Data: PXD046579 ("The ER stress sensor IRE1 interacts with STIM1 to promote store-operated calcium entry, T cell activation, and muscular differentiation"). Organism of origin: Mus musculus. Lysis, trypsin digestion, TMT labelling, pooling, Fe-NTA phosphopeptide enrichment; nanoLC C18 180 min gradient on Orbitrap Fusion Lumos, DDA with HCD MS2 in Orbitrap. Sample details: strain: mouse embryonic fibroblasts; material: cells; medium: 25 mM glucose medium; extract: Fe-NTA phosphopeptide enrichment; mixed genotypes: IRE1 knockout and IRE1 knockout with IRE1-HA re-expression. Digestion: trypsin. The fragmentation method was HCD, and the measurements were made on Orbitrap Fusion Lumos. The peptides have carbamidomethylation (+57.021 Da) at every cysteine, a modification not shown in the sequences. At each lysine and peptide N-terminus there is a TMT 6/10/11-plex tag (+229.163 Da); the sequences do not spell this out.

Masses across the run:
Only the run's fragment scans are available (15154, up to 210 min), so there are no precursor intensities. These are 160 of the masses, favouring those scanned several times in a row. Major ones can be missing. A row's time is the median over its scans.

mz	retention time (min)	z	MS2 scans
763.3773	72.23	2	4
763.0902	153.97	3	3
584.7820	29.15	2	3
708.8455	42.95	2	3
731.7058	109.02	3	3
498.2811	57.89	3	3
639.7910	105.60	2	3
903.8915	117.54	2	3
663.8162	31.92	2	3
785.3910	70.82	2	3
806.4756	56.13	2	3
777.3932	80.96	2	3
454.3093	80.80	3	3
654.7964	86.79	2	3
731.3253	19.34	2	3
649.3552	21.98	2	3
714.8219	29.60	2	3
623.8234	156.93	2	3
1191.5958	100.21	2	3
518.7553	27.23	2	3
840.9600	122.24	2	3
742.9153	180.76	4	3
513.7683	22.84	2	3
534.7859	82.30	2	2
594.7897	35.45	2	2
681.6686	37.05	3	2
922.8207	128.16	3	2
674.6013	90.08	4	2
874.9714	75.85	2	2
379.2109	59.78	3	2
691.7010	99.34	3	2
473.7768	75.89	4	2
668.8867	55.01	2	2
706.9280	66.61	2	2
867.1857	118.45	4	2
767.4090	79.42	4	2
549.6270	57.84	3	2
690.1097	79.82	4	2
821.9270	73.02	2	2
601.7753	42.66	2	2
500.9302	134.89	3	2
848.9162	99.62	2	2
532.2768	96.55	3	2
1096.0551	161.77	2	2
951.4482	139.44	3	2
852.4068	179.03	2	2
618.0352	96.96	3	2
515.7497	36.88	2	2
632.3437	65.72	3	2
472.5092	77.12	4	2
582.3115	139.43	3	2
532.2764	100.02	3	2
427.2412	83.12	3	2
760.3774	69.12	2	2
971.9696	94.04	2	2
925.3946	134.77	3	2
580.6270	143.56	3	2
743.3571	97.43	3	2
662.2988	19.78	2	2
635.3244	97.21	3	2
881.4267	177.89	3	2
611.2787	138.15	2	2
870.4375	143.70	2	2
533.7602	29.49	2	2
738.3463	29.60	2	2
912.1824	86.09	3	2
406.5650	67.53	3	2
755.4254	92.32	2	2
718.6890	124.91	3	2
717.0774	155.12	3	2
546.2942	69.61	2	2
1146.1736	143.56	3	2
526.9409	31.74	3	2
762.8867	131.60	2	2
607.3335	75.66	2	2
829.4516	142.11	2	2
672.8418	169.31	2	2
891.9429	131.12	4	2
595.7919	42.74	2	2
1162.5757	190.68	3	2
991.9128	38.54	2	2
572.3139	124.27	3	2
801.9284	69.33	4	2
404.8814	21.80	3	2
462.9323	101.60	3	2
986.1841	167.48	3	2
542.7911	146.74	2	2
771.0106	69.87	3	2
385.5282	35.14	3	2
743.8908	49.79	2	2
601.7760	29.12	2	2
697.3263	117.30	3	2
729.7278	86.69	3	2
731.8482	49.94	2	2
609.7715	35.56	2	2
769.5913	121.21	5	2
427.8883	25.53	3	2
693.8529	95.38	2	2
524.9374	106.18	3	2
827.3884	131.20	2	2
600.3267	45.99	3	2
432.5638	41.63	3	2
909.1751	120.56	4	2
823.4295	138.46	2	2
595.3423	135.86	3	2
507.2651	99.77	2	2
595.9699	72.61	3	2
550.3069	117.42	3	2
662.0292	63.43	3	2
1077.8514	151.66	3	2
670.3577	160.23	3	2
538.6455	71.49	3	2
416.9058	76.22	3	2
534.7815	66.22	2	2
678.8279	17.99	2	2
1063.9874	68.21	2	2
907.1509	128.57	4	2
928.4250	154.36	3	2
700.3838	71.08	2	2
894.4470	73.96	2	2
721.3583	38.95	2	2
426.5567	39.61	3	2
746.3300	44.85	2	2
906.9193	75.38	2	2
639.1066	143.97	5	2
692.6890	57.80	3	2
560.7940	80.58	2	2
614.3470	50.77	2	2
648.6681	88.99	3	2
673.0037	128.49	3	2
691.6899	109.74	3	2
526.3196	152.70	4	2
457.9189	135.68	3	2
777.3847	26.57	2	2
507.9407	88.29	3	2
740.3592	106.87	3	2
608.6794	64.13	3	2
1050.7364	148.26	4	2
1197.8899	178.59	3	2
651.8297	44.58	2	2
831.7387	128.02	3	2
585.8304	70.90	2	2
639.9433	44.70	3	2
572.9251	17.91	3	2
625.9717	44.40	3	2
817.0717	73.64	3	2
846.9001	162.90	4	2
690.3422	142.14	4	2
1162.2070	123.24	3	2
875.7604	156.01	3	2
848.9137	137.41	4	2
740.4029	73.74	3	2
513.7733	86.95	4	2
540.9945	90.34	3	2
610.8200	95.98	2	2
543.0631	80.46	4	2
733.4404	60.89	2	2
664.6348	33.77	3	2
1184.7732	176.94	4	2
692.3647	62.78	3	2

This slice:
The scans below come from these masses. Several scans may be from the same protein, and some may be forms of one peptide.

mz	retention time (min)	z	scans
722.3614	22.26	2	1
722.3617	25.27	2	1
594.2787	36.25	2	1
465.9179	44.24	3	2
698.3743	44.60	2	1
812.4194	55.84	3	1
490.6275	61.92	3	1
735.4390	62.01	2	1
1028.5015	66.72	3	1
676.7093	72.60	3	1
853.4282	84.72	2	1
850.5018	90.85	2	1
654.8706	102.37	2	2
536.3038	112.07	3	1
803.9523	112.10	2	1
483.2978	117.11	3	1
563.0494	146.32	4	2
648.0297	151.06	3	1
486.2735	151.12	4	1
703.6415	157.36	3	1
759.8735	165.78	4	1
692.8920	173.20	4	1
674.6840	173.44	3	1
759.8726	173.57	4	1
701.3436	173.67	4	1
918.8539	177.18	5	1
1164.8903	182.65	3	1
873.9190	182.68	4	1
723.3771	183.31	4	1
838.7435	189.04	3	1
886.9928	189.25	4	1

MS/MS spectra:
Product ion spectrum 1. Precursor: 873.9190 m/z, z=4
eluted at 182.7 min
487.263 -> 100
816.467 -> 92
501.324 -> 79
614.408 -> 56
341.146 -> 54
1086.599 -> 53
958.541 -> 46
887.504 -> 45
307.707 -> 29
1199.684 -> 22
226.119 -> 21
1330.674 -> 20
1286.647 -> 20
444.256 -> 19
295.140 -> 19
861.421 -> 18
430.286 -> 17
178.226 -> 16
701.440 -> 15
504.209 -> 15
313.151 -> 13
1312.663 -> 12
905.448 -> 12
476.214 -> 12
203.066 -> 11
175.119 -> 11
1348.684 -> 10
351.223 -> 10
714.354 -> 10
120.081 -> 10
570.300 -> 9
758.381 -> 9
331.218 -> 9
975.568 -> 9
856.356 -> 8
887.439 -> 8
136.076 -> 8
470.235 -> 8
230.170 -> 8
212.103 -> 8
Identified fragments: 175.119: y1 +R, 487.263: y5, 856.356: y8 +STT(+79.97), 331.218: b1 +T, 430.286: b2 +V, 501.324: b3 +A, 614.408: b4 +I, 701.440: b5 +S, 816.467: b6 +D, 887.504: b7 +A, 958.541: b8 +A, 1086.599: b9 +Q, 1199.684: b10 +L, 470.235: y5-NH3, 570.300: y6-H3PO4, 758.381: y8-H3PO4, 905.448: y9-H3PO4, 1330.674: y14-H3PO4, 203.066: int(SD), 212.103: int(PGG), 226.119: int(PQ), 313.151: int(TPGG), 341.146: int(PQD), 504.209: int(PQDY), 120.081: immonium F, 136.076: immonium Y, 230.170: intact tag
Matches: {"TVAISDAAQLPQDYCTTPGGTLFSTT(+79.97)PGGTR": "90%", "TVAISDAAQLPQDYCTTPGGTLFS(+79.97)TTPGGTR": "10%"}
Protein: Eukaryotic translation initiation factor 4E-binding protein 2 (Eif4ebp2, P70445)

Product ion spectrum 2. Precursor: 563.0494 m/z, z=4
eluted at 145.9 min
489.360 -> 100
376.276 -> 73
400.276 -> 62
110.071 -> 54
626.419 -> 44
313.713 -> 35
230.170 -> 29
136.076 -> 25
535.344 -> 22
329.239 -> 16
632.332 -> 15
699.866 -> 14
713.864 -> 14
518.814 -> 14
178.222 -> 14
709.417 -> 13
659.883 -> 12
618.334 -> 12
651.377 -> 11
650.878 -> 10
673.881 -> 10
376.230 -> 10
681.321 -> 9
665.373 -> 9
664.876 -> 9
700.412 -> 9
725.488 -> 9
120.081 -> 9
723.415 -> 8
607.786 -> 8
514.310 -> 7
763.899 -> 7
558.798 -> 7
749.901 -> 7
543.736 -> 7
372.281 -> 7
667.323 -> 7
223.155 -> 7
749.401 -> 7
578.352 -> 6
Identified fragments: 376.276: y1 +K, 489.360: y2 +L, 626.419: y3 +H, 313.713: y3^2, 725.488: y4 +V, 607.786: b8^2, 681.321: b9^2 +F, 632.332: b9-H3PO4^2, 713.864: b10-H3PO4^2, 558.798: precursor-NH3^4, 110.071: immonium H, 120.081: immonium F, 136.076: immonium Y, 230.170: intact tag
Matches: {"ARS(+79.97)RS(+79.97)PLGFYVHLK": "90%"}
Protein: RNA-binding protein 12B-A (Rbm12b1, Q80YR9) (or a close relative)

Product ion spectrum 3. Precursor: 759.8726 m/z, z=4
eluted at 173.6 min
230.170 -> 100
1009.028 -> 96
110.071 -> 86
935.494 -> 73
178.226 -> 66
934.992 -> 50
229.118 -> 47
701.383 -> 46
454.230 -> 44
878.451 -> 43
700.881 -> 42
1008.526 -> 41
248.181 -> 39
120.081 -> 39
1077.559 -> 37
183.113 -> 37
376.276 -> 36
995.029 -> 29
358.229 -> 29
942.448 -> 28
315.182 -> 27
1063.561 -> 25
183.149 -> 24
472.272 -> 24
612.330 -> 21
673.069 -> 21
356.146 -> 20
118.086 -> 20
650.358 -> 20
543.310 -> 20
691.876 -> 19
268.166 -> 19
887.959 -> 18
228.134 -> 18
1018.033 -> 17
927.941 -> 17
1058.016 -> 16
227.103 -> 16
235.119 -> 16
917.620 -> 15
Identified fragments: 118.086: y1 +V, 358.229: b1 +Q, 472.272: b3 +GG, 543.310: b4 +A, 228.134: y2-H2O, 229.118: y2-NH3, 612.330: b5-H3PO4, 942.448: b8-H3PO4, 650.358: b9-H3PO4^2, 700.881: b10-H3PO4^2, 878.451: b13-H3PO4^2, 934.992: b14-H3PO4^2, 1008.526: b15-H3PO4^2, 268.166: int(PLG), 356.146: int(PEE), 454.230: int(PLGAD), 110.071: immonium H, 120.081: immonium F, 230.170: intact tag, 701.383: b10-H3PO4^2+i, 935.494: b14-H3PO4^2+i, 1009.028: b15-H3PO4^2+i
Matches: {"QGGAS(+79.97)QSDKTPEELFHPLGADSQV": "80%", "QGGASQS(+79.97)DKTPEELFHPLGADSQV": "10%"}
Protein: Solute carrier family 2, facilitated glucose transporter member 1 (Slc2a1, P17809)

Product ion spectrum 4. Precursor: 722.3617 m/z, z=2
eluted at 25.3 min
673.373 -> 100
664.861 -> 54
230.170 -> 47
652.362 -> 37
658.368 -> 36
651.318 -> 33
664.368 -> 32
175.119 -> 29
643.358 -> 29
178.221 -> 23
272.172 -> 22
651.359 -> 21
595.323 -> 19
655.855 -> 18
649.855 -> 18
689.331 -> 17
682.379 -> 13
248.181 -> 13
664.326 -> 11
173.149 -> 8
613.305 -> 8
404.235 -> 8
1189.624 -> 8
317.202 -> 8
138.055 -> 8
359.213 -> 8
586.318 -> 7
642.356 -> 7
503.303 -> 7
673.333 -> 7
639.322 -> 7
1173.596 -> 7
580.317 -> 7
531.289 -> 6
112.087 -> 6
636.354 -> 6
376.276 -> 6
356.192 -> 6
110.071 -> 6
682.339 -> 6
Identified fragments: 175.119: y1 +R, 531.289: y5, 317.202: b1 +S, 404.235: b2 +S, 503.303: b3 +V, 356.192: y3-NH3, 586.318: b10-H3PO4^2, 673.373: precursor-H3PO4^2, 112.087: immonium R-NH3, 230.170: intact tag
Matches: {"SSVS(+79.97)SRGTPTR": "55%", "SSVSS(+79.97)RGTPTR": "40%"}
Protein: Nuclear pore complex protein Nup133 (Nup133, Q8R0G9)

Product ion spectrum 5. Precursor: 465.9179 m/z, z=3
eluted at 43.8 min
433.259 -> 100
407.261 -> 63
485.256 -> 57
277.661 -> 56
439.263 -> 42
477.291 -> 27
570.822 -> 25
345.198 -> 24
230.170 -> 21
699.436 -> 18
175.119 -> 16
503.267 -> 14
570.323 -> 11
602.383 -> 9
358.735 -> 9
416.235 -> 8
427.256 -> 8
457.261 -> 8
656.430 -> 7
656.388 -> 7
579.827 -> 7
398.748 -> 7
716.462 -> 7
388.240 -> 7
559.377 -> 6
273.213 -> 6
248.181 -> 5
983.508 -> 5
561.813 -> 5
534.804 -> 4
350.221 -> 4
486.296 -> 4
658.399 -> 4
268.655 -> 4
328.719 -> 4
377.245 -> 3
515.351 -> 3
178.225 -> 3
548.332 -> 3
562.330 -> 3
Identified fragments: 175.119: y1 +R, 716.462: y4 +PSK, 358.735: y4^2, 407.261: y5^2 +P, 345.198: b1 +D, 416.235: b2 +A, 515.351: y2-NH3, 602.383: y3-NH3, 699.436: y4-NH3, 350.221: y4-NH3^2, 398.748: y5-NH3^2, 477.291: y7-H3PO4^2, 485.256: b3-H3PO4, 562.330: b7-H3PO4^2, 388.240: a2, 433.259: precursor-H3PO4^3, 230.170: intact tag
Matches: {"DAS(+79.97)PPSKR": "99%"}
Protein: Death domain-associated protein 6 (Daxx, O35613)

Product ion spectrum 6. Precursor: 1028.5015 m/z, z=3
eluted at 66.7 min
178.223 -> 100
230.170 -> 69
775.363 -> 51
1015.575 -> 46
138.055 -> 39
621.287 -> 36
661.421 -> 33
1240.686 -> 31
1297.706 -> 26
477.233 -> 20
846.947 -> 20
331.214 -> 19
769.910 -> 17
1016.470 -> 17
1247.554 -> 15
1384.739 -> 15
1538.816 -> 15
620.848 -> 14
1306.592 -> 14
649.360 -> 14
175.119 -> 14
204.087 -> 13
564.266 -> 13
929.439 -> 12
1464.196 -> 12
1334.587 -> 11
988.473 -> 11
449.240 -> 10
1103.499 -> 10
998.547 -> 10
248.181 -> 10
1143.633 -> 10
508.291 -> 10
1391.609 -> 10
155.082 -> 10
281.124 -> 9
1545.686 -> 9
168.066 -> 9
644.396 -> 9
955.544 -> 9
Identified fragments: 175.119: y1 +R, 661.421: y3 +KE, 331.214: y3^2, 1015.575: y7, 508.291: y7^2, 1143.633: y9 +GA, 1240.686: y10 +P, 620.848: y10^2, 1297.706: y11 +G, 649.360: y11^2, 1384.739: y12 +S, 1538.816: y14 +PG, 769.910: y14^2, 846.947: y16^2 +PG, 477.233: b2 +SC, 564.266: b3 +S, 621.287: b4 +G, 775.363: b6 +PG, 929.439: b8 +PG, 1016.470: b9 +S, 1103.499: b10 +S, 1247.554: b12 +SG, 1334.587: b13 +S, 1391.609: b14 +G, 1545.686: b16 +PG, 644.396: y3-NH3, 998.547: y7-NH3, 449.240: a2, 988.473: a9, 1306.592: a13, 155.082: int(GP), 230.170: intact tag
Matches: {"SCSGPGPGSSSGSGPGPGSGPGAPAADKER": "99%"}
Protein: Ankyrin repeat- and BTB/POZ domain-containing protein 3 (Abtb3, Q6GQW0)

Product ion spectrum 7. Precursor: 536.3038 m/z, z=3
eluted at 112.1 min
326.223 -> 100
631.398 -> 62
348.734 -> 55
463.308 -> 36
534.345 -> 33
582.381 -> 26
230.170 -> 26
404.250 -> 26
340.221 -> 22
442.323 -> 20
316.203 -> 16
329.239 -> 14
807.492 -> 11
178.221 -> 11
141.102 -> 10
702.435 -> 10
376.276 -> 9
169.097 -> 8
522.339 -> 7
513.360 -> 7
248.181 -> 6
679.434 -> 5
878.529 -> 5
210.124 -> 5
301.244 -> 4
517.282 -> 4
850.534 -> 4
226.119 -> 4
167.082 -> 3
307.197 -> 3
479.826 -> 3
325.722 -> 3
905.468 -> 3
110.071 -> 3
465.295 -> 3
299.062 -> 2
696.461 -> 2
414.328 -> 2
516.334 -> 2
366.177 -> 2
Identified fragments: 376.276: y1 +K, 463.308: y2 +S, 534.345: y3 +A, 631.398: y4 +P, 316.203: y4^2, 702.435: y5 +A, 329.239: b1 +V, 442.323: b2 +I, 513.360: b3 +A, 905.468: b6 +S(+79.97)PQ, 516.334: y3-H2O, 307.197: y4-H2O^2, 582.381: b4-H3PO4, 679.434: b5-H3PO4, 807.492: b6-H3PO4, 878.529: b7-H3PO4, 301.244: a1, 414.328: a2, 141.102: int(AP-CO), 169.097: int(AP), 226.119: int(PQ), 230.170: intact tag
Matches: {"VIAS(+79.97)PQAPASK": "99%"}
Protein: Coiled-coil domain-containing protein 86 (Ccdc86, Q9JJ89)

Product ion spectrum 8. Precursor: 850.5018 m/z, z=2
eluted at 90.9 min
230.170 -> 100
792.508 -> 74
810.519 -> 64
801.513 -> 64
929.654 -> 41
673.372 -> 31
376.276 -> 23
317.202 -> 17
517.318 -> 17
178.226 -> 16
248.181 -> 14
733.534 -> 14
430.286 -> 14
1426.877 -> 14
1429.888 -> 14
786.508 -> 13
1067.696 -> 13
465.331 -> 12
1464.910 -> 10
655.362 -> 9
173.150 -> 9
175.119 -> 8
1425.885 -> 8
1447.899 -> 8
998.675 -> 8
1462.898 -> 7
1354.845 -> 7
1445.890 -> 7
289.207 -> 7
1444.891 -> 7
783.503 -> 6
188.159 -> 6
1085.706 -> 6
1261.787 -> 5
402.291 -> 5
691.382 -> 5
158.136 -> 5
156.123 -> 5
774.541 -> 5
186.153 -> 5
Identified fragments: 376.276: y1 +K, 733.534: y2 +K, 929.654: y4 +PV, 465.331: y4^2, 317.202: b1 +S, 430.286: b2 +L, 517.318: b3 +S, 998.675: y5-H3PO4, 1085.706: y6-H3PO4, 673.372: b5-H3PO4, 289.207: a1, 402.291: a2, 801.513: precursor-H3PO4^2, 230.170: intact tag
Matches: {"SLSSS(+79.97)PVKK": "95%"}
Protein: Cdc42 effector protein 4 (Cdc42ep4, Q9JM96)

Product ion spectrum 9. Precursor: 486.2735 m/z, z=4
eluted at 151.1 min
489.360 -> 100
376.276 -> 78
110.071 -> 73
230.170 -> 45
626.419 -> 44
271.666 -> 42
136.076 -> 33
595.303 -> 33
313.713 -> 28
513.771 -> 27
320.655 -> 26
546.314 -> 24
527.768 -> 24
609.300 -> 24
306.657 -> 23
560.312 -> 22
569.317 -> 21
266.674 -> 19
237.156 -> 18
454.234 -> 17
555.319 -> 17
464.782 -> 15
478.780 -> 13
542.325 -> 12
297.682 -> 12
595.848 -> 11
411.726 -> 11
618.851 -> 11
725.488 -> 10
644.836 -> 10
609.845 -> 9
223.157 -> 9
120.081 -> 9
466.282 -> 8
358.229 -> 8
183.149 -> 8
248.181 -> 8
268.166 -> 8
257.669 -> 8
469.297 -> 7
Compared with scan 2, the neutral mass is about 307.10 Da lighter. The peaks in common include scan 2's y1, y2, y3, y3^2 and y4. Shifted by that mass, divided by the ion's charge: scan 2's b8^2 to 454.234 (b6^2 here), b9^2 to 527.768 (b7^2 here).
Identified fragments: 376.276: y1 +K, 489.360: y2 +L, 626.419: y3 +H, 313.713: y3^2, 725.488: y4 +V, 237.156: b2^2 +SR, 320.655: b3^2 +S(+79.97), 454.234: b6^2 +PLG, 527.768: b7^2 +F, 609.300: b8^2 +Y, 542.325: b3-H3PO4, 271.666: b3-H3PO4^2, 478.780: b7-H3PO4^2, 560.312: b8-H3PO4^2, 609.845: b9-H3PO4^2, 268.166: int(PLG), 110.071: immonium H, 120.081: immonium F, 136.076: immonium Y, 230.170: intact tag
Matches: {"SRS(+79.97)PLGFYVHLK": "98%"}
Protein: RNA-binding protein 12B-A (Rbm12b1, Q80YR9) (or a close relative)

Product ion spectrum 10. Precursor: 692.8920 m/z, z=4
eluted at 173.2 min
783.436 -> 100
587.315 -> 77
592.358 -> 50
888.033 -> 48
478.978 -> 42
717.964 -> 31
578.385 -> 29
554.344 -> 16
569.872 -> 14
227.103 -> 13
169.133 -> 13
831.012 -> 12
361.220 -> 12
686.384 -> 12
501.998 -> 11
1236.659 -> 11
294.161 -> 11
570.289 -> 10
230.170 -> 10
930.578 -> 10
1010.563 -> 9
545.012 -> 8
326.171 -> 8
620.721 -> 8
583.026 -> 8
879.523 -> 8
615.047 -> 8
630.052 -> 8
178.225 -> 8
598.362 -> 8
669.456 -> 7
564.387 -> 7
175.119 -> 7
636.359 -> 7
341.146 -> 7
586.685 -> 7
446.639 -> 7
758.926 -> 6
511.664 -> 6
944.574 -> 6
Identified fragments: 175.119: y1 +R, 361.220: y3 +VS, 587.315: y5 +PE, 294.161: y5^2, 686.384: y6 +V, 783.436: y7 +P, 1010.563: y9 +NL, 1236.659: y11 +PE, 578.385: b6^2, 570.289: y5-NH3, 569.872: b6-NH3^2, 717.964: b9-H3PO4^2, 831.012: b11-H3PO4^2, 888.033: b12-H3PO4^2, 944.574: b13-H3PO4^2, 227.103: int(PE), 326.171: int(VPE), 341.146: int(PEN), 230.170: intact tag
Matches: {"RLEGLKPLS(+79.97)PENLPVPEVSR": "90%"}
Protein: Coiled-coil domain-containing protein 86 (Ccdc86, Q9JJ89)

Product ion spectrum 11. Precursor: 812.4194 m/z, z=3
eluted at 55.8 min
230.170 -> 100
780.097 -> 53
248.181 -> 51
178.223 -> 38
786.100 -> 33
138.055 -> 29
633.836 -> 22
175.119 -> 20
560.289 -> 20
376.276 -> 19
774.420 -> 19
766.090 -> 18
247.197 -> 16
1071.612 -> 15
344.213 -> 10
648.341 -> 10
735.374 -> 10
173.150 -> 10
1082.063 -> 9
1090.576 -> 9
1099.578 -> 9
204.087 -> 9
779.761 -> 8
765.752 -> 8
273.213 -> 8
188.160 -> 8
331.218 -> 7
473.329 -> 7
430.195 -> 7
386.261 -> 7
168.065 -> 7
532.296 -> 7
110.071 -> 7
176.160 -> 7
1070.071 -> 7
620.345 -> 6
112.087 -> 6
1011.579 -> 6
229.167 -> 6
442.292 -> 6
Identified fragments: 175.119: y1 +R, 1071.612: y7, 344.213: b1 +N, 560.289: b3 +SE, 633.836: b10-H3PO4^2, 1082.063: b16-H3PO4^2, 532.296: a3, 779.761: precursor-H3PO4^3, 112.087: immonium R-NH3, 230.170: intact tag
Matches: {"NSEPAEGLRT(+79.97)PEGQQKR": "90%"}
Protein: Death domain-associated protein 6 (Daxx, O35613)

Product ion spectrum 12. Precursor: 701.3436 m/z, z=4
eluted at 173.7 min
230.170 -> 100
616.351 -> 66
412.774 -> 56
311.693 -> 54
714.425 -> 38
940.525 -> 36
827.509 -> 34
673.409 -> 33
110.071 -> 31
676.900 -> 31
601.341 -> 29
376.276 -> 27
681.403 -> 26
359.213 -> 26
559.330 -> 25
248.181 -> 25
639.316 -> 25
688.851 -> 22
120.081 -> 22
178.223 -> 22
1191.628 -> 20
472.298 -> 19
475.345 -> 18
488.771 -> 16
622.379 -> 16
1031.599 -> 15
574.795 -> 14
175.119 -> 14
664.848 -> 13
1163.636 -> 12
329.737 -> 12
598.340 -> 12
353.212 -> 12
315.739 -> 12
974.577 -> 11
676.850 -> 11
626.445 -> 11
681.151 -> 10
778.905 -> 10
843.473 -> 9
Identified fragments: 175.119: y1 +R, 622.379: y5, 311.693: y5^2, 359.213: b1 +E, 472.298: b2 +L, 601.341: b3 +E, 714.425: b4 +L, 827.509: b5 +L, 974.577: b6 +F, 1031.599: b7 +G, 1191.628: b8 +C, 664.848: b9^2 +H, 778.905: b11^2 +VE, 353.212: y6-H3PO4^2, 488.771: y9-H3PO4^2, 574.795: y11-H3PO4^2, 639.316: y12-H3PO4^2, 688.851: y13-H3PO4^2, 1163.636: a8, 676.850: precursor-H3PO4^4, 110.071: immonium H, 120.081: immonium F, 230.170: intact tag
Matches: {"ELELLFGCHVEGDAAET(+79.97)PPRPR": "99%"}
Protein: Dual specificity mitogen-activated protein kinase kinase 1 (Map2k1, P31938)

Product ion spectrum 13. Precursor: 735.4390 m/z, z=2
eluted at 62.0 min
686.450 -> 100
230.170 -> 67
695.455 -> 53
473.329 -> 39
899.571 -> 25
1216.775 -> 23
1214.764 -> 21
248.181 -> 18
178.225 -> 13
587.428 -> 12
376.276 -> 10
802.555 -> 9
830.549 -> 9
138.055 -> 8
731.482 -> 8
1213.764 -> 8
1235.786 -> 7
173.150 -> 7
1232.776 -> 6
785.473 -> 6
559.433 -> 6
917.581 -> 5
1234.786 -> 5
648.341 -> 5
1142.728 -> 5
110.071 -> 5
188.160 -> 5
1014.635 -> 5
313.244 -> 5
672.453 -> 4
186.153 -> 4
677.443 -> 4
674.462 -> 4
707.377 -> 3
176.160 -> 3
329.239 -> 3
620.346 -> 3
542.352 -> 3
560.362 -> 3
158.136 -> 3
Identified fragments: 376.276: y1 +K, 473.329: y2 +P, 587.428: b1 +K, 674.462: b2 +S, 731.482: b3 +G, 830.549: b4 +V, 542.352: y3-H3PO4, 785.473: y6-H3PO4, 899.571: b5-H3PO4, 559.433: a1, 802.555: a4, 686.450: precursor-H3PO4^2, 230.170: intact tag
Matches: {"KSGVS(+79.97)PK": "99%"}
Protein: Protein polybromo-1 (Pbrm1, Q8BSQ9)

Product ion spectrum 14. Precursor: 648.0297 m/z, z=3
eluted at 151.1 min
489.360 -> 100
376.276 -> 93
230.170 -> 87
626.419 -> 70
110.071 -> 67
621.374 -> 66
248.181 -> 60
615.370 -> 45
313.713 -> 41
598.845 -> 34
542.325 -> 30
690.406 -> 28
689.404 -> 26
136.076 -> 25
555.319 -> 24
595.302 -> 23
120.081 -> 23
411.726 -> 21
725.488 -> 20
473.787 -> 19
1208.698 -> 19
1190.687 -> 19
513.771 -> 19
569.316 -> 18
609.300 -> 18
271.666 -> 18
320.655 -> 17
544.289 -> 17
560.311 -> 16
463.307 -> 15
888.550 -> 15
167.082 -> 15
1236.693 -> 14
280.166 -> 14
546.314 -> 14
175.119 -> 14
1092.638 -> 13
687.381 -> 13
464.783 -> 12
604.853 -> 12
Same neutral mass as scan 9, in a different charge state and at about the same time. The peaks in common include scan 9's b3^2, b8^2, y1, y2, y3, y3^2 and y4.
Identified fragments: 376.276: y1 +K, 489.360: y2 +L, 626.419: y3 +H, 313.713: y3^2, 725.488: y4 +V, 888.550: y5 +Y, 1092.638: y7 +GF, 320.655: b3^2 +SRS(+79.97), 609.300: b8^2, 542.325: b3-H3PO4, 271.666: b3-H3PO4^2, 560.311: b8-H3PO4^2, 615.370: precursor-H3PO4^3, 110.071: immonium H, 120.081: immonium F, 136.076: immonium Y, 230.170: intact tag
Matches: {"SRS(+79.97)PLGFYVHLK": "80%", "S(+79.97)RSPLGFYVHLK": "20%"}
Protein: RNA-binding protein 12B-A (Rbm12b1, Q80YR9) (or a close relative)

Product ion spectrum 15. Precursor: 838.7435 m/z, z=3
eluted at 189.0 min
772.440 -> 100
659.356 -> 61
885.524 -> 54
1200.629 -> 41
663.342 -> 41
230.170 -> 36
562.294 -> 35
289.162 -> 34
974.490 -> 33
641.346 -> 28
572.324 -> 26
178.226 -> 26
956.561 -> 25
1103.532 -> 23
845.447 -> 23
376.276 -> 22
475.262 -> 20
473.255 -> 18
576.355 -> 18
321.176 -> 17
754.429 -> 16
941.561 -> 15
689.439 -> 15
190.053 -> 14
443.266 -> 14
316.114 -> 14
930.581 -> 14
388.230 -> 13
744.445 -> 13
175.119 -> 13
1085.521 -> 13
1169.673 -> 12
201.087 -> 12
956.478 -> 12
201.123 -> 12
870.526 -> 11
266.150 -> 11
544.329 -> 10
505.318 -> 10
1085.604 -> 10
Identified fragments: 175.119: y1 +R, 289.162: y3 +GG, 388.230: y4 +V, 475.262: y5 +S, 562.294: y6 +S, 663.342: y7 +T, 473.255: b2 +EN, 572.324: b3 +V, 659.356: b4 +S, 772.440: b5 +L, 885.524: b6 +L, 956.561: b7 +A, 1085.604: b8 +E, 1200.629: b9 +D, 845.447: y9-H3PO4, 974.490: y10-H3PO4, 1103.532: y11-H3PO4, 641.346: b4-H2O, 754.429: b5-H2O, 544.329: a3, 744.445: a5, 201.087: int(AE), 201.123: int(SL), 316.114: int(AED), 230.170: intact tag
Matches: {"ENVSLLAEDLEES(+79.97)LTSSVGGR": "98%"}
Protein: Nuclear pore complex protein Nup133 (Nup133, Q8R0G9)

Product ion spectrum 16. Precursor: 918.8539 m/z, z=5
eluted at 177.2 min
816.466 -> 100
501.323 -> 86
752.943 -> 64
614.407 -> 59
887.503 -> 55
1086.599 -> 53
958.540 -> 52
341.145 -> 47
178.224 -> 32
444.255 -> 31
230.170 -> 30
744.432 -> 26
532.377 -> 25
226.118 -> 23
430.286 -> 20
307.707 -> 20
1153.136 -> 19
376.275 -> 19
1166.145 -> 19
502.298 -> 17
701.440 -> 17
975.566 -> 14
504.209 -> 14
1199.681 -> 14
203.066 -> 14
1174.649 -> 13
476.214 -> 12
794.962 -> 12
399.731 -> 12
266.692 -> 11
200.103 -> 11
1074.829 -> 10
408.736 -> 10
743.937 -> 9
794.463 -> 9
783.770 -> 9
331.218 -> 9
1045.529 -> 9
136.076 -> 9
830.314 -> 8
Against scan 1, the neutral mass is about 1097.59 Da heavier. The peaks in common include that scan's b3, b4, b5, b6, b7, b8, b9 and b10.
Identified fragments: 376.275: y1 +K, 532.377: y2 +R, 266.692: y2^2, 752.943: y11^2, 502.298: y11^3, 331.218: b1 +T, 430.286: b2 +V, 501.323: b3 +A, 614.407: b4 +I, 701.440: b5 +S, 816.466: b6 +D, 887.503: b7 +A, 958.540: b8 +A, 1086.599: b9 +Q, 1199.681: b10 +L, 743.937: y11-H2O^2, 744.432: y11-NH3^2, 794.463: y12-H3PO4^2, 1174.649: y20-H3PO4^2, 200.103: int(AQ), 203.066: int(SD), 226.118: int(PQ), 341.145: int(PQD), 504.209: int(PQDY), 136.076: immonium Y, 230.170: intact tag, 794.962: y12-H3PO4^2+i
Matches: {"TVAISDAAQLPQDYCTT(+79.97)PGGTLFSTT(+79.97)PGGTRIIYDRK": "50%", "TVAISDAAQLPQDY(+79.97)CTTPGGTLFSTT(+79.97)PGGTRIIYDRK": "10%", "TVAISDAAQLPQDYCT(+79.97)TPGGTLFSTT(+79.97)PGGTRIIYDRK": "10%"}
Protein: Eukaryotic translation initiation factor 4E-binding protein 2 (Eif4ebp2, P70445), if the peptide is right

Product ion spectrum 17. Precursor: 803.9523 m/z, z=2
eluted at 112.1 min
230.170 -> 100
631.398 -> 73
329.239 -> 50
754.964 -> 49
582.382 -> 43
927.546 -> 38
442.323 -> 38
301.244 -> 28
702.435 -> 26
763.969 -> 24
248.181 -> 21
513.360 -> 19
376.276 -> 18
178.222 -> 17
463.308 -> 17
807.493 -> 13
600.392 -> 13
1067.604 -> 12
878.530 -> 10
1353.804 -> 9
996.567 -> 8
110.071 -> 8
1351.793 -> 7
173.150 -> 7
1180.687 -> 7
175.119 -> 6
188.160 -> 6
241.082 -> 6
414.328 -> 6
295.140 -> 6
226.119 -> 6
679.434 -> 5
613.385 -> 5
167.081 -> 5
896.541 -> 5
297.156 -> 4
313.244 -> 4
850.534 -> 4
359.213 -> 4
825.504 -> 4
Same neutral mass as scan 7, in a different charge state and at about the same time. Shared peaks include that scan's b1, b2, b3, y1, y2, y4 and y5.
Identified fragments: 376.276: y1 +K, 463.308: y2 +S, 631.398: y4 +PA, 702.435: y5 +A, 927.546: y7 +PQ, 329.239: b1 +V, 442.323: b2 +I, 513.360: b3 +A, 613.385: y4-H2O, 996.567: y8-H3PO4, 1067.604: y9-H3PO4, 1180.687: y10-H3PO4, 582.382: b4-H3PO4, 679.434: b5-H3PO4, 807.493: b6-H3PO4, 878.530: b7-H3PO4, 301.244: a1, 414.328: a2, 754.964: precursor-H3PO4^2, 226.119: int(PQ), 297.156: int(PQA), 230.170: intact tag
Matches: {"VIAS(+79.97)PQAPASK": "99%"}
Protein: Coiled-coil domain-containing protein 86 (Ccdc86, Q9JJ89)

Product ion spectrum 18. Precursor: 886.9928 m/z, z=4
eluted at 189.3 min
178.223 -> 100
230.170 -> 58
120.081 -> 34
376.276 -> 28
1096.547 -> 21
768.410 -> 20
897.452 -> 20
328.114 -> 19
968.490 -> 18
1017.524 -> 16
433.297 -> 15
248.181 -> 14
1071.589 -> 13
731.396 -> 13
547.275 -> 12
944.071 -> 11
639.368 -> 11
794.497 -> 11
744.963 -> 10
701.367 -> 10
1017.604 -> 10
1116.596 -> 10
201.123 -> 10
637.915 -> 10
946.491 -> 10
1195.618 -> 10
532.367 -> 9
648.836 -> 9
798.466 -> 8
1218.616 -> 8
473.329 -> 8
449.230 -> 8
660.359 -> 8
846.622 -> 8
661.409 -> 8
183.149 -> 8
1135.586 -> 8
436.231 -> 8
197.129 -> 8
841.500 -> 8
Identified fragments: 376.276: y1 +K, 846.622: y3 +IK, 637.915: y7^2, 744.963: y9^2 +VD, 794.497: y10^2 +V, 944.071: y13^2 +IAD, 1017.604: y14^2 +F, 639.368: b5, 768.410: b6 +E, 897.452: b7 +E, 968.490: b8 +A, 1096.547: b9 +Q, 1195.618: b10 +V, 120.081: immonium F, 230.170: intact tag
Matches: {"TGPPGEEAQVTSQFIADVVDNSQVIKK": "99%"}
Protein: Exosome complex component RRP43 (Exosc8, Q9D753)

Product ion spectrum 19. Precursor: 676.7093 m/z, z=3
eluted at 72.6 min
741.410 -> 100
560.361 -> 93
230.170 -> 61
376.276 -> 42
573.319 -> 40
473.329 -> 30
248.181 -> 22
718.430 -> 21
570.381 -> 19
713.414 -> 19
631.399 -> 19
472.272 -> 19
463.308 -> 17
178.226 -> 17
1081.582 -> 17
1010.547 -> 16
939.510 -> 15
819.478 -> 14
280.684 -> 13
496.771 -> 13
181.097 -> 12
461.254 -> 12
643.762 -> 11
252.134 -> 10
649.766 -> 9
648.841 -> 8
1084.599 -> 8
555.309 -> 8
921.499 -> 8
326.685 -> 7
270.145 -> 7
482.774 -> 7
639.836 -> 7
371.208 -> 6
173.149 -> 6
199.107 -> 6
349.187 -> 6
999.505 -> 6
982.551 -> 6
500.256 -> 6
Identified fragments: 376.276: y1 +K, 463.308: y2 +S, 560.361: y3 +P, 280.684: y3^2, 631.399: y4 +A, 718.430: y5 +S, 819.478: y6 +T, 472.272: b2 +NQ, 573.319: b3 +T, 741.410: b5 +PA, 939.510: b7 +PT, 1010.547: b8 +A, 1081.582: b9 +A, 555.309: b3-H2O, 921.499: b7-H2O, 713.414: a5, 982.551: a8, 181.097: int(TP-H2O), 199.107: int(TP), 252.134: int(TPA-H2O), 270.145: int(TPA), 230.170: intact tag
Matches: {"NQTPAPTAAQTSAPSK": "99%"}
Protein: Disco-interacting protein 2 homolog B (Dip2b, Q3UH60)

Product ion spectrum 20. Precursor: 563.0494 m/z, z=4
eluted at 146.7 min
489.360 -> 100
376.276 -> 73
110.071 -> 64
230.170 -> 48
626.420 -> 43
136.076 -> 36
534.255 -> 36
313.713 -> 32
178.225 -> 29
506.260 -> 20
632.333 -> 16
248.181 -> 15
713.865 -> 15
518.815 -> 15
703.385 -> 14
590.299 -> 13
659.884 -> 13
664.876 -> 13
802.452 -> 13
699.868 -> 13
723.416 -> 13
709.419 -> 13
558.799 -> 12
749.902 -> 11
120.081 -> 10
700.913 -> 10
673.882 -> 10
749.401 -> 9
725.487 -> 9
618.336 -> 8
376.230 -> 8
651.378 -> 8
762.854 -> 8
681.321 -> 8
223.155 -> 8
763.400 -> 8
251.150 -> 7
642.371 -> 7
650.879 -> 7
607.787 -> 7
The same precursor as scan 2. The peaks in common include scan 2's b8^2, b9^2, y1, y2, y3, y3^2 and y4.
Identified fragments: 376.276: y1 +K, 489.360: y2 +L, 626.420: y3 +H, 313.713: y3^2, 725.487: y4 +V, 607.787: b8^2, 681.321: b9^2 +F, 762.854: b10^2 +Y, 632.333: b9-H3PO4^2, 713.865: b10-H3PO4^2, 763.400: b11-H3PO4^2, 558.799: precursor-NH3^4, 223.155: int(HL-CO), 251.150: int(HL), 110.071: immonium H, 120.081: immonium F, 136.076: immonium Y, 230.170: intact tag
Matches: {"ARS(+79.97)RS(+79.97)PLGFYVHLK": "90%"}
Protein: RNA-binding protein 12B-A (Rbm12b1, Q80YR9) (or a close relative)

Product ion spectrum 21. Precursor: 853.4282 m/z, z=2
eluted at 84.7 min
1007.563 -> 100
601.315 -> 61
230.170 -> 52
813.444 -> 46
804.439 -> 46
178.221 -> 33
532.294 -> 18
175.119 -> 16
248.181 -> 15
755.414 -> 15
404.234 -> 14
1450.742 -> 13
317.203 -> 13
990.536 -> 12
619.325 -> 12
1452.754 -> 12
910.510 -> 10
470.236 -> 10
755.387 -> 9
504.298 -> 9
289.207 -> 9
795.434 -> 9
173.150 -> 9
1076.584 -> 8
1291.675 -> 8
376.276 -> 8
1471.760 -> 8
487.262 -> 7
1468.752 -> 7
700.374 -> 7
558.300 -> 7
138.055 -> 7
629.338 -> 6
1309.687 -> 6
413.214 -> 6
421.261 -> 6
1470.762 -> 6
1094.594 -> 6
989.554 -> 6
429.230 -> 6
Identified fragments: 175.119: y1 +R, 487.262: y5, 558.300: y6 +A, 629.338: y7 +A, 700.374: y8 +A, 910.510: y10 +PL, 1007.563: y11 +P, 317.203: b1 +S, 404.234: b2 +S, 532.294: b3 +Q, 413.214: y4-NH3, 470.236: y5-NH3, 989.554: y11-H2O, 990.536: y11-NH3, 1076.584: y12-H3PO4, 1291.675: y14-H3PO4, 601.315: b4-H3PO4, 289.207: a1, 504.298: a3, 804.439: precursor-H3PO4^2, 230.170: intact tag
Matches: {"SSQS(+79.97)PPLAAAGPSAR": "99%"}
Protein: E3 ubiquitin-protein ligase TTC3 (Ttc3, O88196)

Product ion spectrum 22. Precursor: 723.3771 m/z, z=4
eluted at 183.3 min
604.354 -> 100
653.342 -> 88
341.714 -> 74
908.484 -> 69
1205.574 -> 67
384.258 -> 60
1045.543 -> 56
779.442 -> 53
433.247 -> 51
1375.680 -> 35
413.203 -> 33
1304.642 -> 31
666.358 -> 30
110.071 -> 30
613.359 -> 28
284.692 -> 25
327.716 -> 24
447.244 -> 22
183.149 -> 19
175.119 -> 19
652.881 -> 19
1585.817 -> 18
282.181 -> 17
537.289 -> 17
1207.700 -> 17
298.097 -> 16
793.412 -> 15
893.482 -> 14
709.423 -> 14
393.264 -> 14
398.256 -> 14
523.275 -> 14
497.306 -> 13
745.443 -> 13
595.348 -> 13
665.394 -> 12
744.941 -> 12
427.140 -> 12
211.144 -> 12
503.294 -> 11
Identified fragments: 175.119: y1 +R, 503.294: y4 +NTI, 779.442: y6 +LY, 908.484: y7 +E, 1045.543: y8 +H, 523.275: y8^2, 1205.574: y9 +C, 1304.642: y10 +V, 1375.680: y11 +A, 1585.817: y13 +PI, 793.412: y13^2, 666.358: b3 +RLS(+79.97), 893.482: b5 +NL, 447.244: b5^2, 653.342: b9^2, 284.692: b3-H3PO4^2, 341.714: b4-H3PO4^2, 398.256: b5-H3PO4^2, 497.306: b7-H3PO4^2, 537.289: b7-H2O^2, 1207.700: b9-H3PO4, 604.354: b9-H3PO4^2, 652.881: b10-H3PO4^2, 709.423: b11-H3PO4^2, 744.941: b12-H3PO4^2, 183.149: int(LP-CO), 211.144: int(LP), 282.181: int(PIA), 298.097: int(CH), 413.203: int(PTVD), 427.140: int(CHE), 110.071: immonium H, 745.443: b12-H3PO4^2+i
Matches: {"RLS(+79.97)NLPTVDPIAVCHELYNTIR": "99%"}
Protein: Protein polybromo-1 (Pbrm1, Q8BSQ9)

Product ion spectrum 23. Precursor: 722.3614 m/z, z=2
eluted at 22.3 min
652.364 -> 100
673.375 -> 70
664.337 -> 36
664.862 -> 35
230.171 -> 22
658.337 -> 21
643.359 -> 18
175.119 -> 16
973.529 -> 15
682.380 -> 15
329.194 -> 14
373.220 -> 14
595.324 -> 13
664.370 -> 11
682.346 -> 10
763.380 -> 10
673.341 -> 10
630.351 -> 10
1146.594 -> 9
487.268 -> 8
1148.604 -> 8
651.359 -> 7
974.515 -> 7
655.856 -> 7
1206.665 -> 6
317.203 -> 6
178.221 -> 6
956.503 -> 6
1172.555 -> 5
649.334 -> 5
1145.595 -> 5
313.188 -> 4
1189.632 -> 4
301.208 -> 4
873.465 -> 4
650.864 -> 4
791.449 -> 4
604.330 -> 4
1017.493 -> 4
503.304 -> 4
Identified fragments: 175.119: y1 +R, 373.220: y3 +PT, 317.203: b1 +S, 503.304: b3 +SV, 873.465: b7-NH3, 973.529: b8-H3PO4, 487.268: b8-H3PO4^2, 673.375: precursor-H3PO4^2, 230.171: intact tag
Matches: {"SSVSSRGT(+79.97)PTR": "75%", "SSVS(+79.97)SRGTPTR": "5%"}
Protein: Nuclear pore complex protein Nup133 (Nup133, Q8R0G9)

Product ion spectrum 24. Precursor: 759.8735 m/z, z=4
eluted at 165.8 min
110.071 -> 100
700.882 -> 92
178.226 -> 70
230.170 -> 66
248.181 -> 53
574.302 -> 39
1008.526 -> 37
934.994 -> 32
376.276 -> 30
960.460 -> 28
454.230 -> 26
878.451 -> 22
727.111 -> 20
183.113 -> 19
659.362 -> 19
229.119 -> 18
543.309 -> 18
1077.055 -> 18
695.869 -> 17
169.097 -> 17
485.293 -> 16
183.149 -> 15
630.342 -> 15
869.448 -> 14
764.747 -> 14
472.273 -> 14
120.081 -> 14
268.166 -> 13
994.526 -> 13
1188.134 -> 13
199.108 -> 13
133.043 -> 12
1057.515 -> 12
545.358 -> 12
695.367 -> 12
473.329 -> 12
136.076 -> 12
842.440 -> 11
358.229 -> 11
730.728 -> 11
Identified fragments: 358.229: b1 +Q, 472.273: b3 +GG, 543.309: b4 +A, 630.342: b5 +S, 960.460: b8 +QSD, 659.362: b9^2 +K, 1057.515: b15^2, 229.119: y2-NH3, 700.882: b10-H3PO4^2, 878.451: b13-H3PO4^2, 934.994: b14-H3PO4^2, 1008.526: b15-H3PO4^2, 1077.055: b16-H3PO4^2, 268.166: int(PLG), 454.230: int(PLGAD), 110.071: immonium H, 120.081: immonium F, 230.170: intact tag
Matches: {"QGGASQSDKT(+79.97)PEELFHPLGADSQV": "90%"}
Protein: Solute carrier family 2, facilitated glucose transporter member 1 (Slc2a1, P17809)

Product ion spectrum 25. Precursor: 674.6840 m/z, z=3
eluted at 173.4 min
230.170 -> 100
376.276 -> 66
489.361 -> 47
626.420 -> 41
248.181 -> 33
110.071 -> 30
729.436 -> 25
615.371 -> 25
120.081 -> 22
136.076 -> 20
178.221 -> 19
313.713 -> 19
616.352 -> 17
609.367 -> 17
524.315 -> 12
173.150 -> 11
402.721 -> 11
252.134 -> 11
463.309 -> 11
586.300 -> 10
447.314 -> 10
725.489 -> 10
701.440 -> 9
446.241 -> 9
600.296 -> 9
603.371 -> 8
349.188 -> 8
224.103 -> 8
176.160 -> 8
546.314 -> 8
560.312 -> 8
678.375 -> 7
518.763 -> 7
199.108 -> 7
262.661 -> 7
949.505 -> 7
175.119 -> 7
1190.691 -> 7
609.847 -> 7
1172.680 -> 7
Compared with scan 9, the neutral mass is about 79.97 Da heavier. Shared peaks include scan 9's y1, y2, y3, y3^2 and y4.
Identified fragments: 376.276: y1 +K, 489.361: y2 +L, 626.420: y3 +H, 313.713: y3^2, 725.489: y4 +V, 603.371: y8^2, 518.763: b7-H3PO4^2, 600.296: b8-H3PO4^2, 110.071: immonium H, 120.081: immonium F, 136.076: immonium Y, 230.170: intact tag
Matches: {"S(+79.97)RS(+79.97)PLGFYVHLK": "95%"}
Protein: RNA-binding protein 12B-A (Rbm12b1, Q80YR9) (or a close relative)

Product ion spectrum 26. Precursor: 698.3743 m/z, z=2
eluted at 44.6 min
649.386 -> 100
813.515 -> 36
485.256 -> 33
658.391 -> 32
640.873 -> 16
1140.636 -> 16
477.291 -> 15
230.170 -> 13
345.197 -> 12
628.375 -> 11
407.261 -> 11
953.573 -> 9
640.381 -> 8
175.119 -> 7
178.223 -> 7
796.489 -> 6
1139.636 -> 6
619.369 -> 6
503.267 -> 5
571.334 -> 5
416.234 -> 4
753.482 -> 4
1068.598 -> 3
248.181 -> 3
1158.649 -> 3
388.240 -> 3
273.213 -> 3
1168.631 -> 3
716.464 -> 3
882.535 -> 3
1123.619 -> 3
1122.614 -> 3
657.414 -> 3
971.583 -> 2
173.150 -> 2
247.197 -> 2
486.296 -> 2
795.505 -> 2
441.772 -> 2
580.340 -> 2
The same neutral mass as scan 5, at another charge. The peaks in common include that scan's b1, b2, y1, y4 and y5^2.
Identified fragments: 175.119: y1 +R, 716.464: y4 +PSK, 813.515: y5 +P, 407.261: y5^2, 345.197: b1 +D, 416.234: b2 +A, 795.505: y5-H2O, 796.489: y5-NH3, 882.535: y6-H3PO4, 441.772: y6-H3PO4^2, 953.573: y7-H3PO4, 477.291: y7-H3PO4^2, 485.256: b3-H3PO4, 388.240: a2, 649.386: precursor-H3PO4^2, 230.170: intact tag
Matches: {"DAS(+79.97)PPSKR": "99%"}
Protein: Death domain-associated protein 6 (Daxx, O35613)

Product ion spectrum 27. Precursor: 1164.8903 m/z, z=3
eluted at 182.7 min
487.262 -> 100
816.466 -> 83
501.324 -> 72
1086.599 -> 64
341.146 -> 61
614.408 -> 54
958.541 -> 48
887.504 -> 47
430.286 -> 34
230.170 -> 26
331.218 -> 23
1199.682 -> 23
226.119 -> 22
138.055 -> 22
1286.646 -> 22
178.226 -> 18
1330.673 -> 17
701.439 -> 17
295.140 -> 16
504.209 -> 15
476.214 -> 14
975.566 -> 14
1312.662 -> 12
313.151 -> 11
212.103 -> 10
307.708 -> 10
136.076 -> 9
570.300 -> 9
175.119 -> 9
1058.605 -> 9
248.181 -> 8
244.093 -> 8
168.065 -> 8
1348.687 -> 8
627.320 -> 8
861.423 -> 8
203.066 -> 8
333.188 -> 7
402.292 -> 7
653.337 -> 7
The same neutral mass as scan 1, at another charge and at about the same time. The peaks in common include that scan's b5, b6, b7, b8, b9, b10, y1 and y5.
Identified fragments: 175.119: y1 +R, 333.188: y3 +GT, 487.262: y5 +PG, 331.218: b1 +T, 430.286: b2 +V, 501.324: b3 +A, 614.408: b4 +I, 701.439: b5 +S, 816.466: b6 +D, 887.504: b7 +A, 958.541: b8 +A, 1086.599: b9 +Q, 1199.682: b10 +L, 570.300: y6-H3PO4, 1330.673: y14-H3PO4, 402.292: a2, 1058.605: a9, 203.066: int(SD), 212.103: int(PGG), 226.119: int(PQ), 244.093: int(QD), 313.151: int(TPGG), 341.146: int(PQD), 504.209: int(PQDY), 136.076: immonium Y, 230.170: intact tag
Matches: {"TVAISDAAQLPQDYCTTPGGTLFSTT(+79.97)PGGTR": "80%", "TVAISDAAQLPQDYCTTPGGTLFS(+79.97)TTPGGTR": "5%", "TVAISDAAQLPQDYCTT(+79.97)PGGTLFSTTPGGTR": "5%"}
Protein: Eukaryotic translation initiation factor 4E-binding protein 2 (Eif4ebp2, P70445)

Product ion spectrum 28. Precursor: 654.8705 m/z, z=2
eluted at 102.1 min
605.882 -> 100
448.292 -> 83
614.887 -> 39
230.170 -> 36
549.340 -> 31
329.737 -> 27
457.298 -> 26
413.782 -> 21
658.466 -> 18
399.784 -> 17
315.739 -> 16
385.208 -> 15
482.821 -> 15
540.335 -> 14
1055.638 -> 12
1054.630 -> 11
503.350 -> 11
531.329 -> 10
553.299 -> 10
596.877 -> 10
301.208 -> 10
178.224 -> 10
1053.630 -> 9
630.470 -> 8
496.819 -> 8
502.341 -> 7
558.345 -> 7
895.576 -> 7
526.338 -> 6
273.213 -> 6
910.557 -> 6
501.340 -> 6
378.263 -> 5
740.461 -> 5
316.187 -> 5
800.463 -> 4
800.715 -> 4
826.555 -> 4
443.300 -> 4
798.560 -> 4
Identified fragments: 316.187: y3 +PSL, 301.208: b1 +A, 658.466: b2 +K, 826.555: b4 +PA, 413.782: b4^2, 385.208: y4-H3PO4, 553.299: y6-H3PO4, 910.557: y7-H3PO4, 895.576: b5-H3PO4, 448.292: b5-H3PO4^2, 496.819: b6-H3PO4^2, 540.335: b7-H3PO4^2, 273.213: a1, 630.470: a2, 798.560: a4, 605.882: precursor-H3PO4^2, 230.170: intact tag
Matches: {"AKPAS(+79.97)PSL": "99%"}
Protein: Protein bicaudal D homolog 2 (Bicd2, Q921C5)

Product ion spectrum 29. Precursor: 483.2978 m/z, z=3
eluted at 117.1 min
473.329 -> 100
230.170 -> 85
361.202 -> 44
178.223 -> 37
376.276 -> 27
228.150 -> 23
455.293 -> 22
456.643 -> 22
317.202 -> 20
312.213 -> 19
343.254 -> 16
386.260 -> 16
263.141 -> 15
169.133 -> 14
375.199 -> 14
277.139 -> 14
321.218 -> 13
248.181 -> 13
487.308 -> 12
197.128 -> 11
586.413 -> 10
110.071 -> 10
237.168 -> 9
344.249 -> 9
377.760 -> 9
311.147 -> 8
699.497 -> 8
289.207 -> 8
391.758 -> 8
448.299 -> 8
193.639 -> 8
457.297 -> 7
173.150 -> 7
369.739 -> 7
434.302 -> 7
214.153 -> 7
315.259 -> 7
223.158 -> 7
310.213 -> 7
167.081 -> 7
Identified fragments: 376.276: y1 +K, 473.329: y2 +P, 237.168: y2^2, 586.413: y3 +L, 699.497: y4 +L, 193.639: b1^2 +R, 277.139: b2^2 +S(+79.97), 375.199: b4^2 +PV, 455.293: b2-H3PO4, 228.150: b2-H3PO4^2, 310.213: int(PVL), 230.170: intact tag
Matches: {"RS(+79.97)PVLLPK": "99%"}
Protein: Protein bicaudal D homolog 2 (Bicd2, Q921C5)

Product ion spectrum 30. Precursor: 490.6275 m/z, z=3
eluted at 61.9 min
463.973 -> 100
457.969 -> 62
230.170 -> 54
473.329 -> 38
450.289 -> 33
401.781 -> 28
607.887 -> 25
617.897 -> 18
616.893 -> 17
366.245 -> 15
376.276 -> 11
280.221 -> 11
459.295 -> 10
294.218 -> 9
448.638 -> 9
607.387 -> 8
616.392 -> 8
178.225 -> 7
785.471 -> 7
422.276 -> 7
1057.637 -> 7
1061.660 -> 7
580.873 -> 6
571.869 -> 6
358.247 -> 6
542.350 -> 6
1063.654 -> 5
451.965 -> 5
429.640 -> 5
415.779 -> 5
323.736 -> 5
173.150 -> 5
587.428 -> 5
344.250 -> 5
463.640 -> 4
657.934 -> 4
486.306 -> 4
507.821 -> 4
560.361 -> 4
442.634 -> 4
The same neutral mass as scan 13, at another charge and at about the same time. The peaks in common include scan 13's b1, y1 and y2.
Identified fragments: 376.276: y1 +K, 473.329: y2 +P, 587.428: b1 +K, 294.218: b1^2, 366.245: b3^2 +SG, 415.779: b4^2 +V, 542.350: y3-H3PO4, 785.471: y6-H3PO4, 450.289: b5-H3PO4^2, 457.969: precursor-H3PO4^3, 230.170: intact tag
Matches: {"KSGVS(+79.97)PK": "99%"}
Protein: Protein polybromo-1 (Pbrm1, Q8BSQ9)

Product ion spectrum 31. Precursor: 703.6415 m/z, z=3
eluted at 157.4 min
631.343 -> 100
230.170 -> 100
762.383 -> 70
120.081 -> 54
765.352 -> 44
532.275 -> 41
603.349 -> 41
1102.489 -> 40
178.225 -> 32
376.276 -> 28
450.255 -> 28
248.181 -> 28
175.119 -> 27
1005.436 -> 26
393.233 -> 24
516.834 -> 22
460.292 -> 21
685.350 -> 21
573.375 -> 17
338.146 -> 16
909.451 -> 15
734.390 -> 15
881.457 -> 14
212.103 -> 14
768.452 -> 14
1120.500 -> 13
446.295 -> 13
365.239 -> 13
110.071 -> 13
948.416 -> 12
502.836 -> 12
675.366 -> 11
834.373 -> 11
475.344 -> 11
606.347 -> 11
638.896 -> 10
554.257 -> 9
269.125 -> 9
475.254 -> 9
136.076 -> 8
Identified fragments: 175.119: y1 +R, 554.257: y4 +YTD, 765.352: y6 +PN, 475.254: b2 +MN, 532.275: b3 +G, 631.343: b4 +V, 762.383: b5 +M, 909.451: b6 +F, 834.373: y7-H3PO4, 948.416: y8-H3PO4, 1005.436: y9-H3PO4, 1102.489: y10-H3PO4, 603.349: a4, 734.390: a5, 881.457: a6, 212.103: int(PN), 269.125: int(PGN), 120.081: immonium F, 136.076: immonium Y, 230.170: intact tag
Matches: {"MNGVMFPGNS(+79.97)PNYTDR": "99%"}
Protein: Serine/threonine-protein phosphatase 4 regulatory subunit 2 (Ppp4r2, Q0VGB7)

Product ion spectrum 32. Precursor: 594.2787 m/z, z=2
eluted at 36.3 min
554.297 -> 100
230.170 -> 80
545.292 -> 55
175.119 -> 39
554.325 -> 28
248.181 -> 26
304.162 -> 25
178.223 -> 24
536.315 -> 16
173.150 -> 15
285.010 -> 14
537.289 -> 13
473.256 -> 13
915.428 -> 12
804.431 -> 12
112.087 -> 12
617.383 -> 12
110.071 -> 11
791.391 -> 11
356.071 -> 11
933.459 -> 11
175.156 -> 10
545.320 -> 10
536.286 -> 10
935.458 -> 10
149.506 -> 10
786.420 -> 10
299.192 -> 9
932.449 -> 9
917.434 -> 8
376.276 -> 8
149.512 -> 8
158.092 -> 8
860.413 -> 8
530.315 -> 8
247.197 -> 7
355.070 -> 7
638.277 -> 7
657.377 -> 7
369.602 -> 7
Identified fragments: 175.119: y1 +R, 304.162: y2 +E, 791.391: y7, 158.092: y1-NH3, 638.277: b4-H2O, 657.377: b5-H3PO4, 786.420: b6-H3PO4, 545.292: precursor-H3PO4^2, 112.087: immonium R-NH3, 230.170: intact tag
Matches: {"S(+79.97)SATVEER": "98%"}
Protein: Protein FAM110A (Fam110a, Q8R184)

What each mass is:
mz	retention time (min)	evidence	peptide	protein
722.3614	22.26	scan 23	SSVSSRGT(+79.97)PTR (site uncertain)	Nup133
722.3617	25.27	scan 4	SSVS(+79.97)SRGTPTR (site uncertain)	Nup133
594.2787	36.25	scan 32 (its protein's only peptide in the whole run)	S(+79.97)SATVEER	Fam110a (rests on one peptide)
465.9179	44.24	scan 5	DAS(+79.97)PPSKR	Daxx
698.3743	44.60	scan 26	DAS(+79.97)PPSKR	Daxx
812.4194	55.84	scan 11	NSEPAEGLRT(+79.97)PEGQQKR	Daxx
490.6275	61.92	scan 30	KSGVS(+79.97)PK	Pbrm1
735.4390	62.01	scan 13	KSGVS(+79.97)PK	Pbrm1
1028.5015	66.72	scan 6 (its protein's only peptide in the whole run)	SCSGPGPGSSSGSGPGPGSGPGAPAADKER	Abtb3 (rests on one peptide)
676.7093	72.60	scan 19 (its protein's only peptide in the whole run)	NQTPAPTAAQTSAPSK	Dip2b (rests on one peptide)
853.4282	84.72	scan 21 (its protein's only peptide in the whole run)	SSQS(+79.97)PPLAAAGPSAR	Ttc3 (rests on one peptide)
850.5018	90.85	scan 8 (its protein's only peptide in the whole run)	SLSSS(+79.97)PVKK	Cdc42ep4 (rests on one peptide)
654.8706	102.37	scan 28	AKPAS(+79.97)PSL	Bicd2
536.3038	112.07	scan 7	VIAS(+79.97)PQAPASK	Ccdc86
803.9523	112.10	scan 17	VIAS(+79.97)PQAPASK	Ccdc86
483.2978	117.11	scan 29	RS(+79.97)PVLLPK	Bicd2
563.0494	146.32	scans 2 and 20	ARS(+79.97)RS(+79.97)PLGFYVHLK	Rbm12b1 (or a close relative)
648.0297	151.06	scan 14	SRS(+79.97)PLGFYVHLK (site uncertain)	Rbm12b1 (or a close relative)
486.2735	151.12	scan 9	SRS(+79.97)PLGFYVHLK	Rbm12b1 (or a close relative)
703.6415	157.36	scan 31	MNGVMFPGNS(+79.97)PNYTDR	Ppp4r2
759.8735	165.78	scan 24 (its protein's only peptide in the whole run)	QGGASQSDKT(+79.97)PEELFHPLGADSQV	Slc2a1 (rests on one peptide)
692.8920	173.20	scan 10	RLEGLKPLS(+79.97)PENLPVPEVSR	Ccdc86
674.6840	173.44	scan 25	S(+79.97)RS(+79.97)PLGFYVHLK	Rbm12b1 (or a close relative)
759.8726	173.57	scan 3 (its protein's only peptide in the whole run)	QGGAS(+79.97)QSDKTPEELFHPLGADSQV (site uncertain)	Slc2a1 (rests on one peptide)
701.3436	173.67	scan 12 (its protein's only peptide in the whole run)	ELELLFGCHVEGDAAET(+79.97)PPRPR	Map2k1 (rests on one peptide)
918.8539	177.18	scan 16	TVAISDAAQLPQDYCTT(+79.97)PGGTLFSTT(+79.97)PGGTRIIYDRK (uncertain)	Eif4ebp2, if the peptide is right
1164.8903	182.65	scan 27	TVAISDAAQLPQDYCTTPGGTLFSTT(+79.97)PGGTR (site uncertain)	Eif4ebp2
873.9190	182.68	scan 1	TVAISDAAQLPQDYCTTPGGTLFSTT(+79.97)PGGTR (site uncertain)	Eif4ebp2
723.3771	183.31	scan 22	RLS(+79.97)NLPTVDPIAVCHELYNTIR	Pbrm1
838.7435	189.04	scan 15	ENVSLLAEDLEES(+79.97)LTSSVGGR	Nup133
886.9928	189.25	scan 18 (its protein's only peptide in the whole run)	TGPPGEEAQVTSQFIADVVDNSQVIKK	Exosc8 (rests on one peptide)

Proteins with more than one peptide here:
- Scans 2, 9, 14, 20 and 25: 2 peptides of RNA-binding protein 12B-A (Rbm12b1, Q80YR9). These scans cover residues 275-288 of its 836 residues. Each could also come from a close relative.
- Scans 4, 15 and 23: 2 peptides of Nuclear pore complex protein Nup133 (Nup133, Q8R0G9). These scans cover residues 55-65 and 476-496 of its 1155 residues.
- Scans 5, 11 and 26: 2 peptides of Death domain-associated protein 6 (Daxx, O35613). These scans cover residues 514-530 and 624-631 of its 739 residues.
- Scans 7, 10 and 17: 2 peptides of Coiled-coil domain-containing protein 86 (Ccdc86, Q9JJ89). These scans cover residues 10-29 and 280-290 of its 426 residues.
- Scans 13, 22 and 30: 2 peptides of Protein polybromo-1 (Pbrm1, Q8BSQ9). These scans cover residues 37-58 and 644-650 of its 1634 residues.
- Scans 28 and 29: 2 peptides of Protein bicaudal D homolog 2 (Bicd2, Q921C5). These scans cover residues 577-584 and 813-820 of its 820 residues.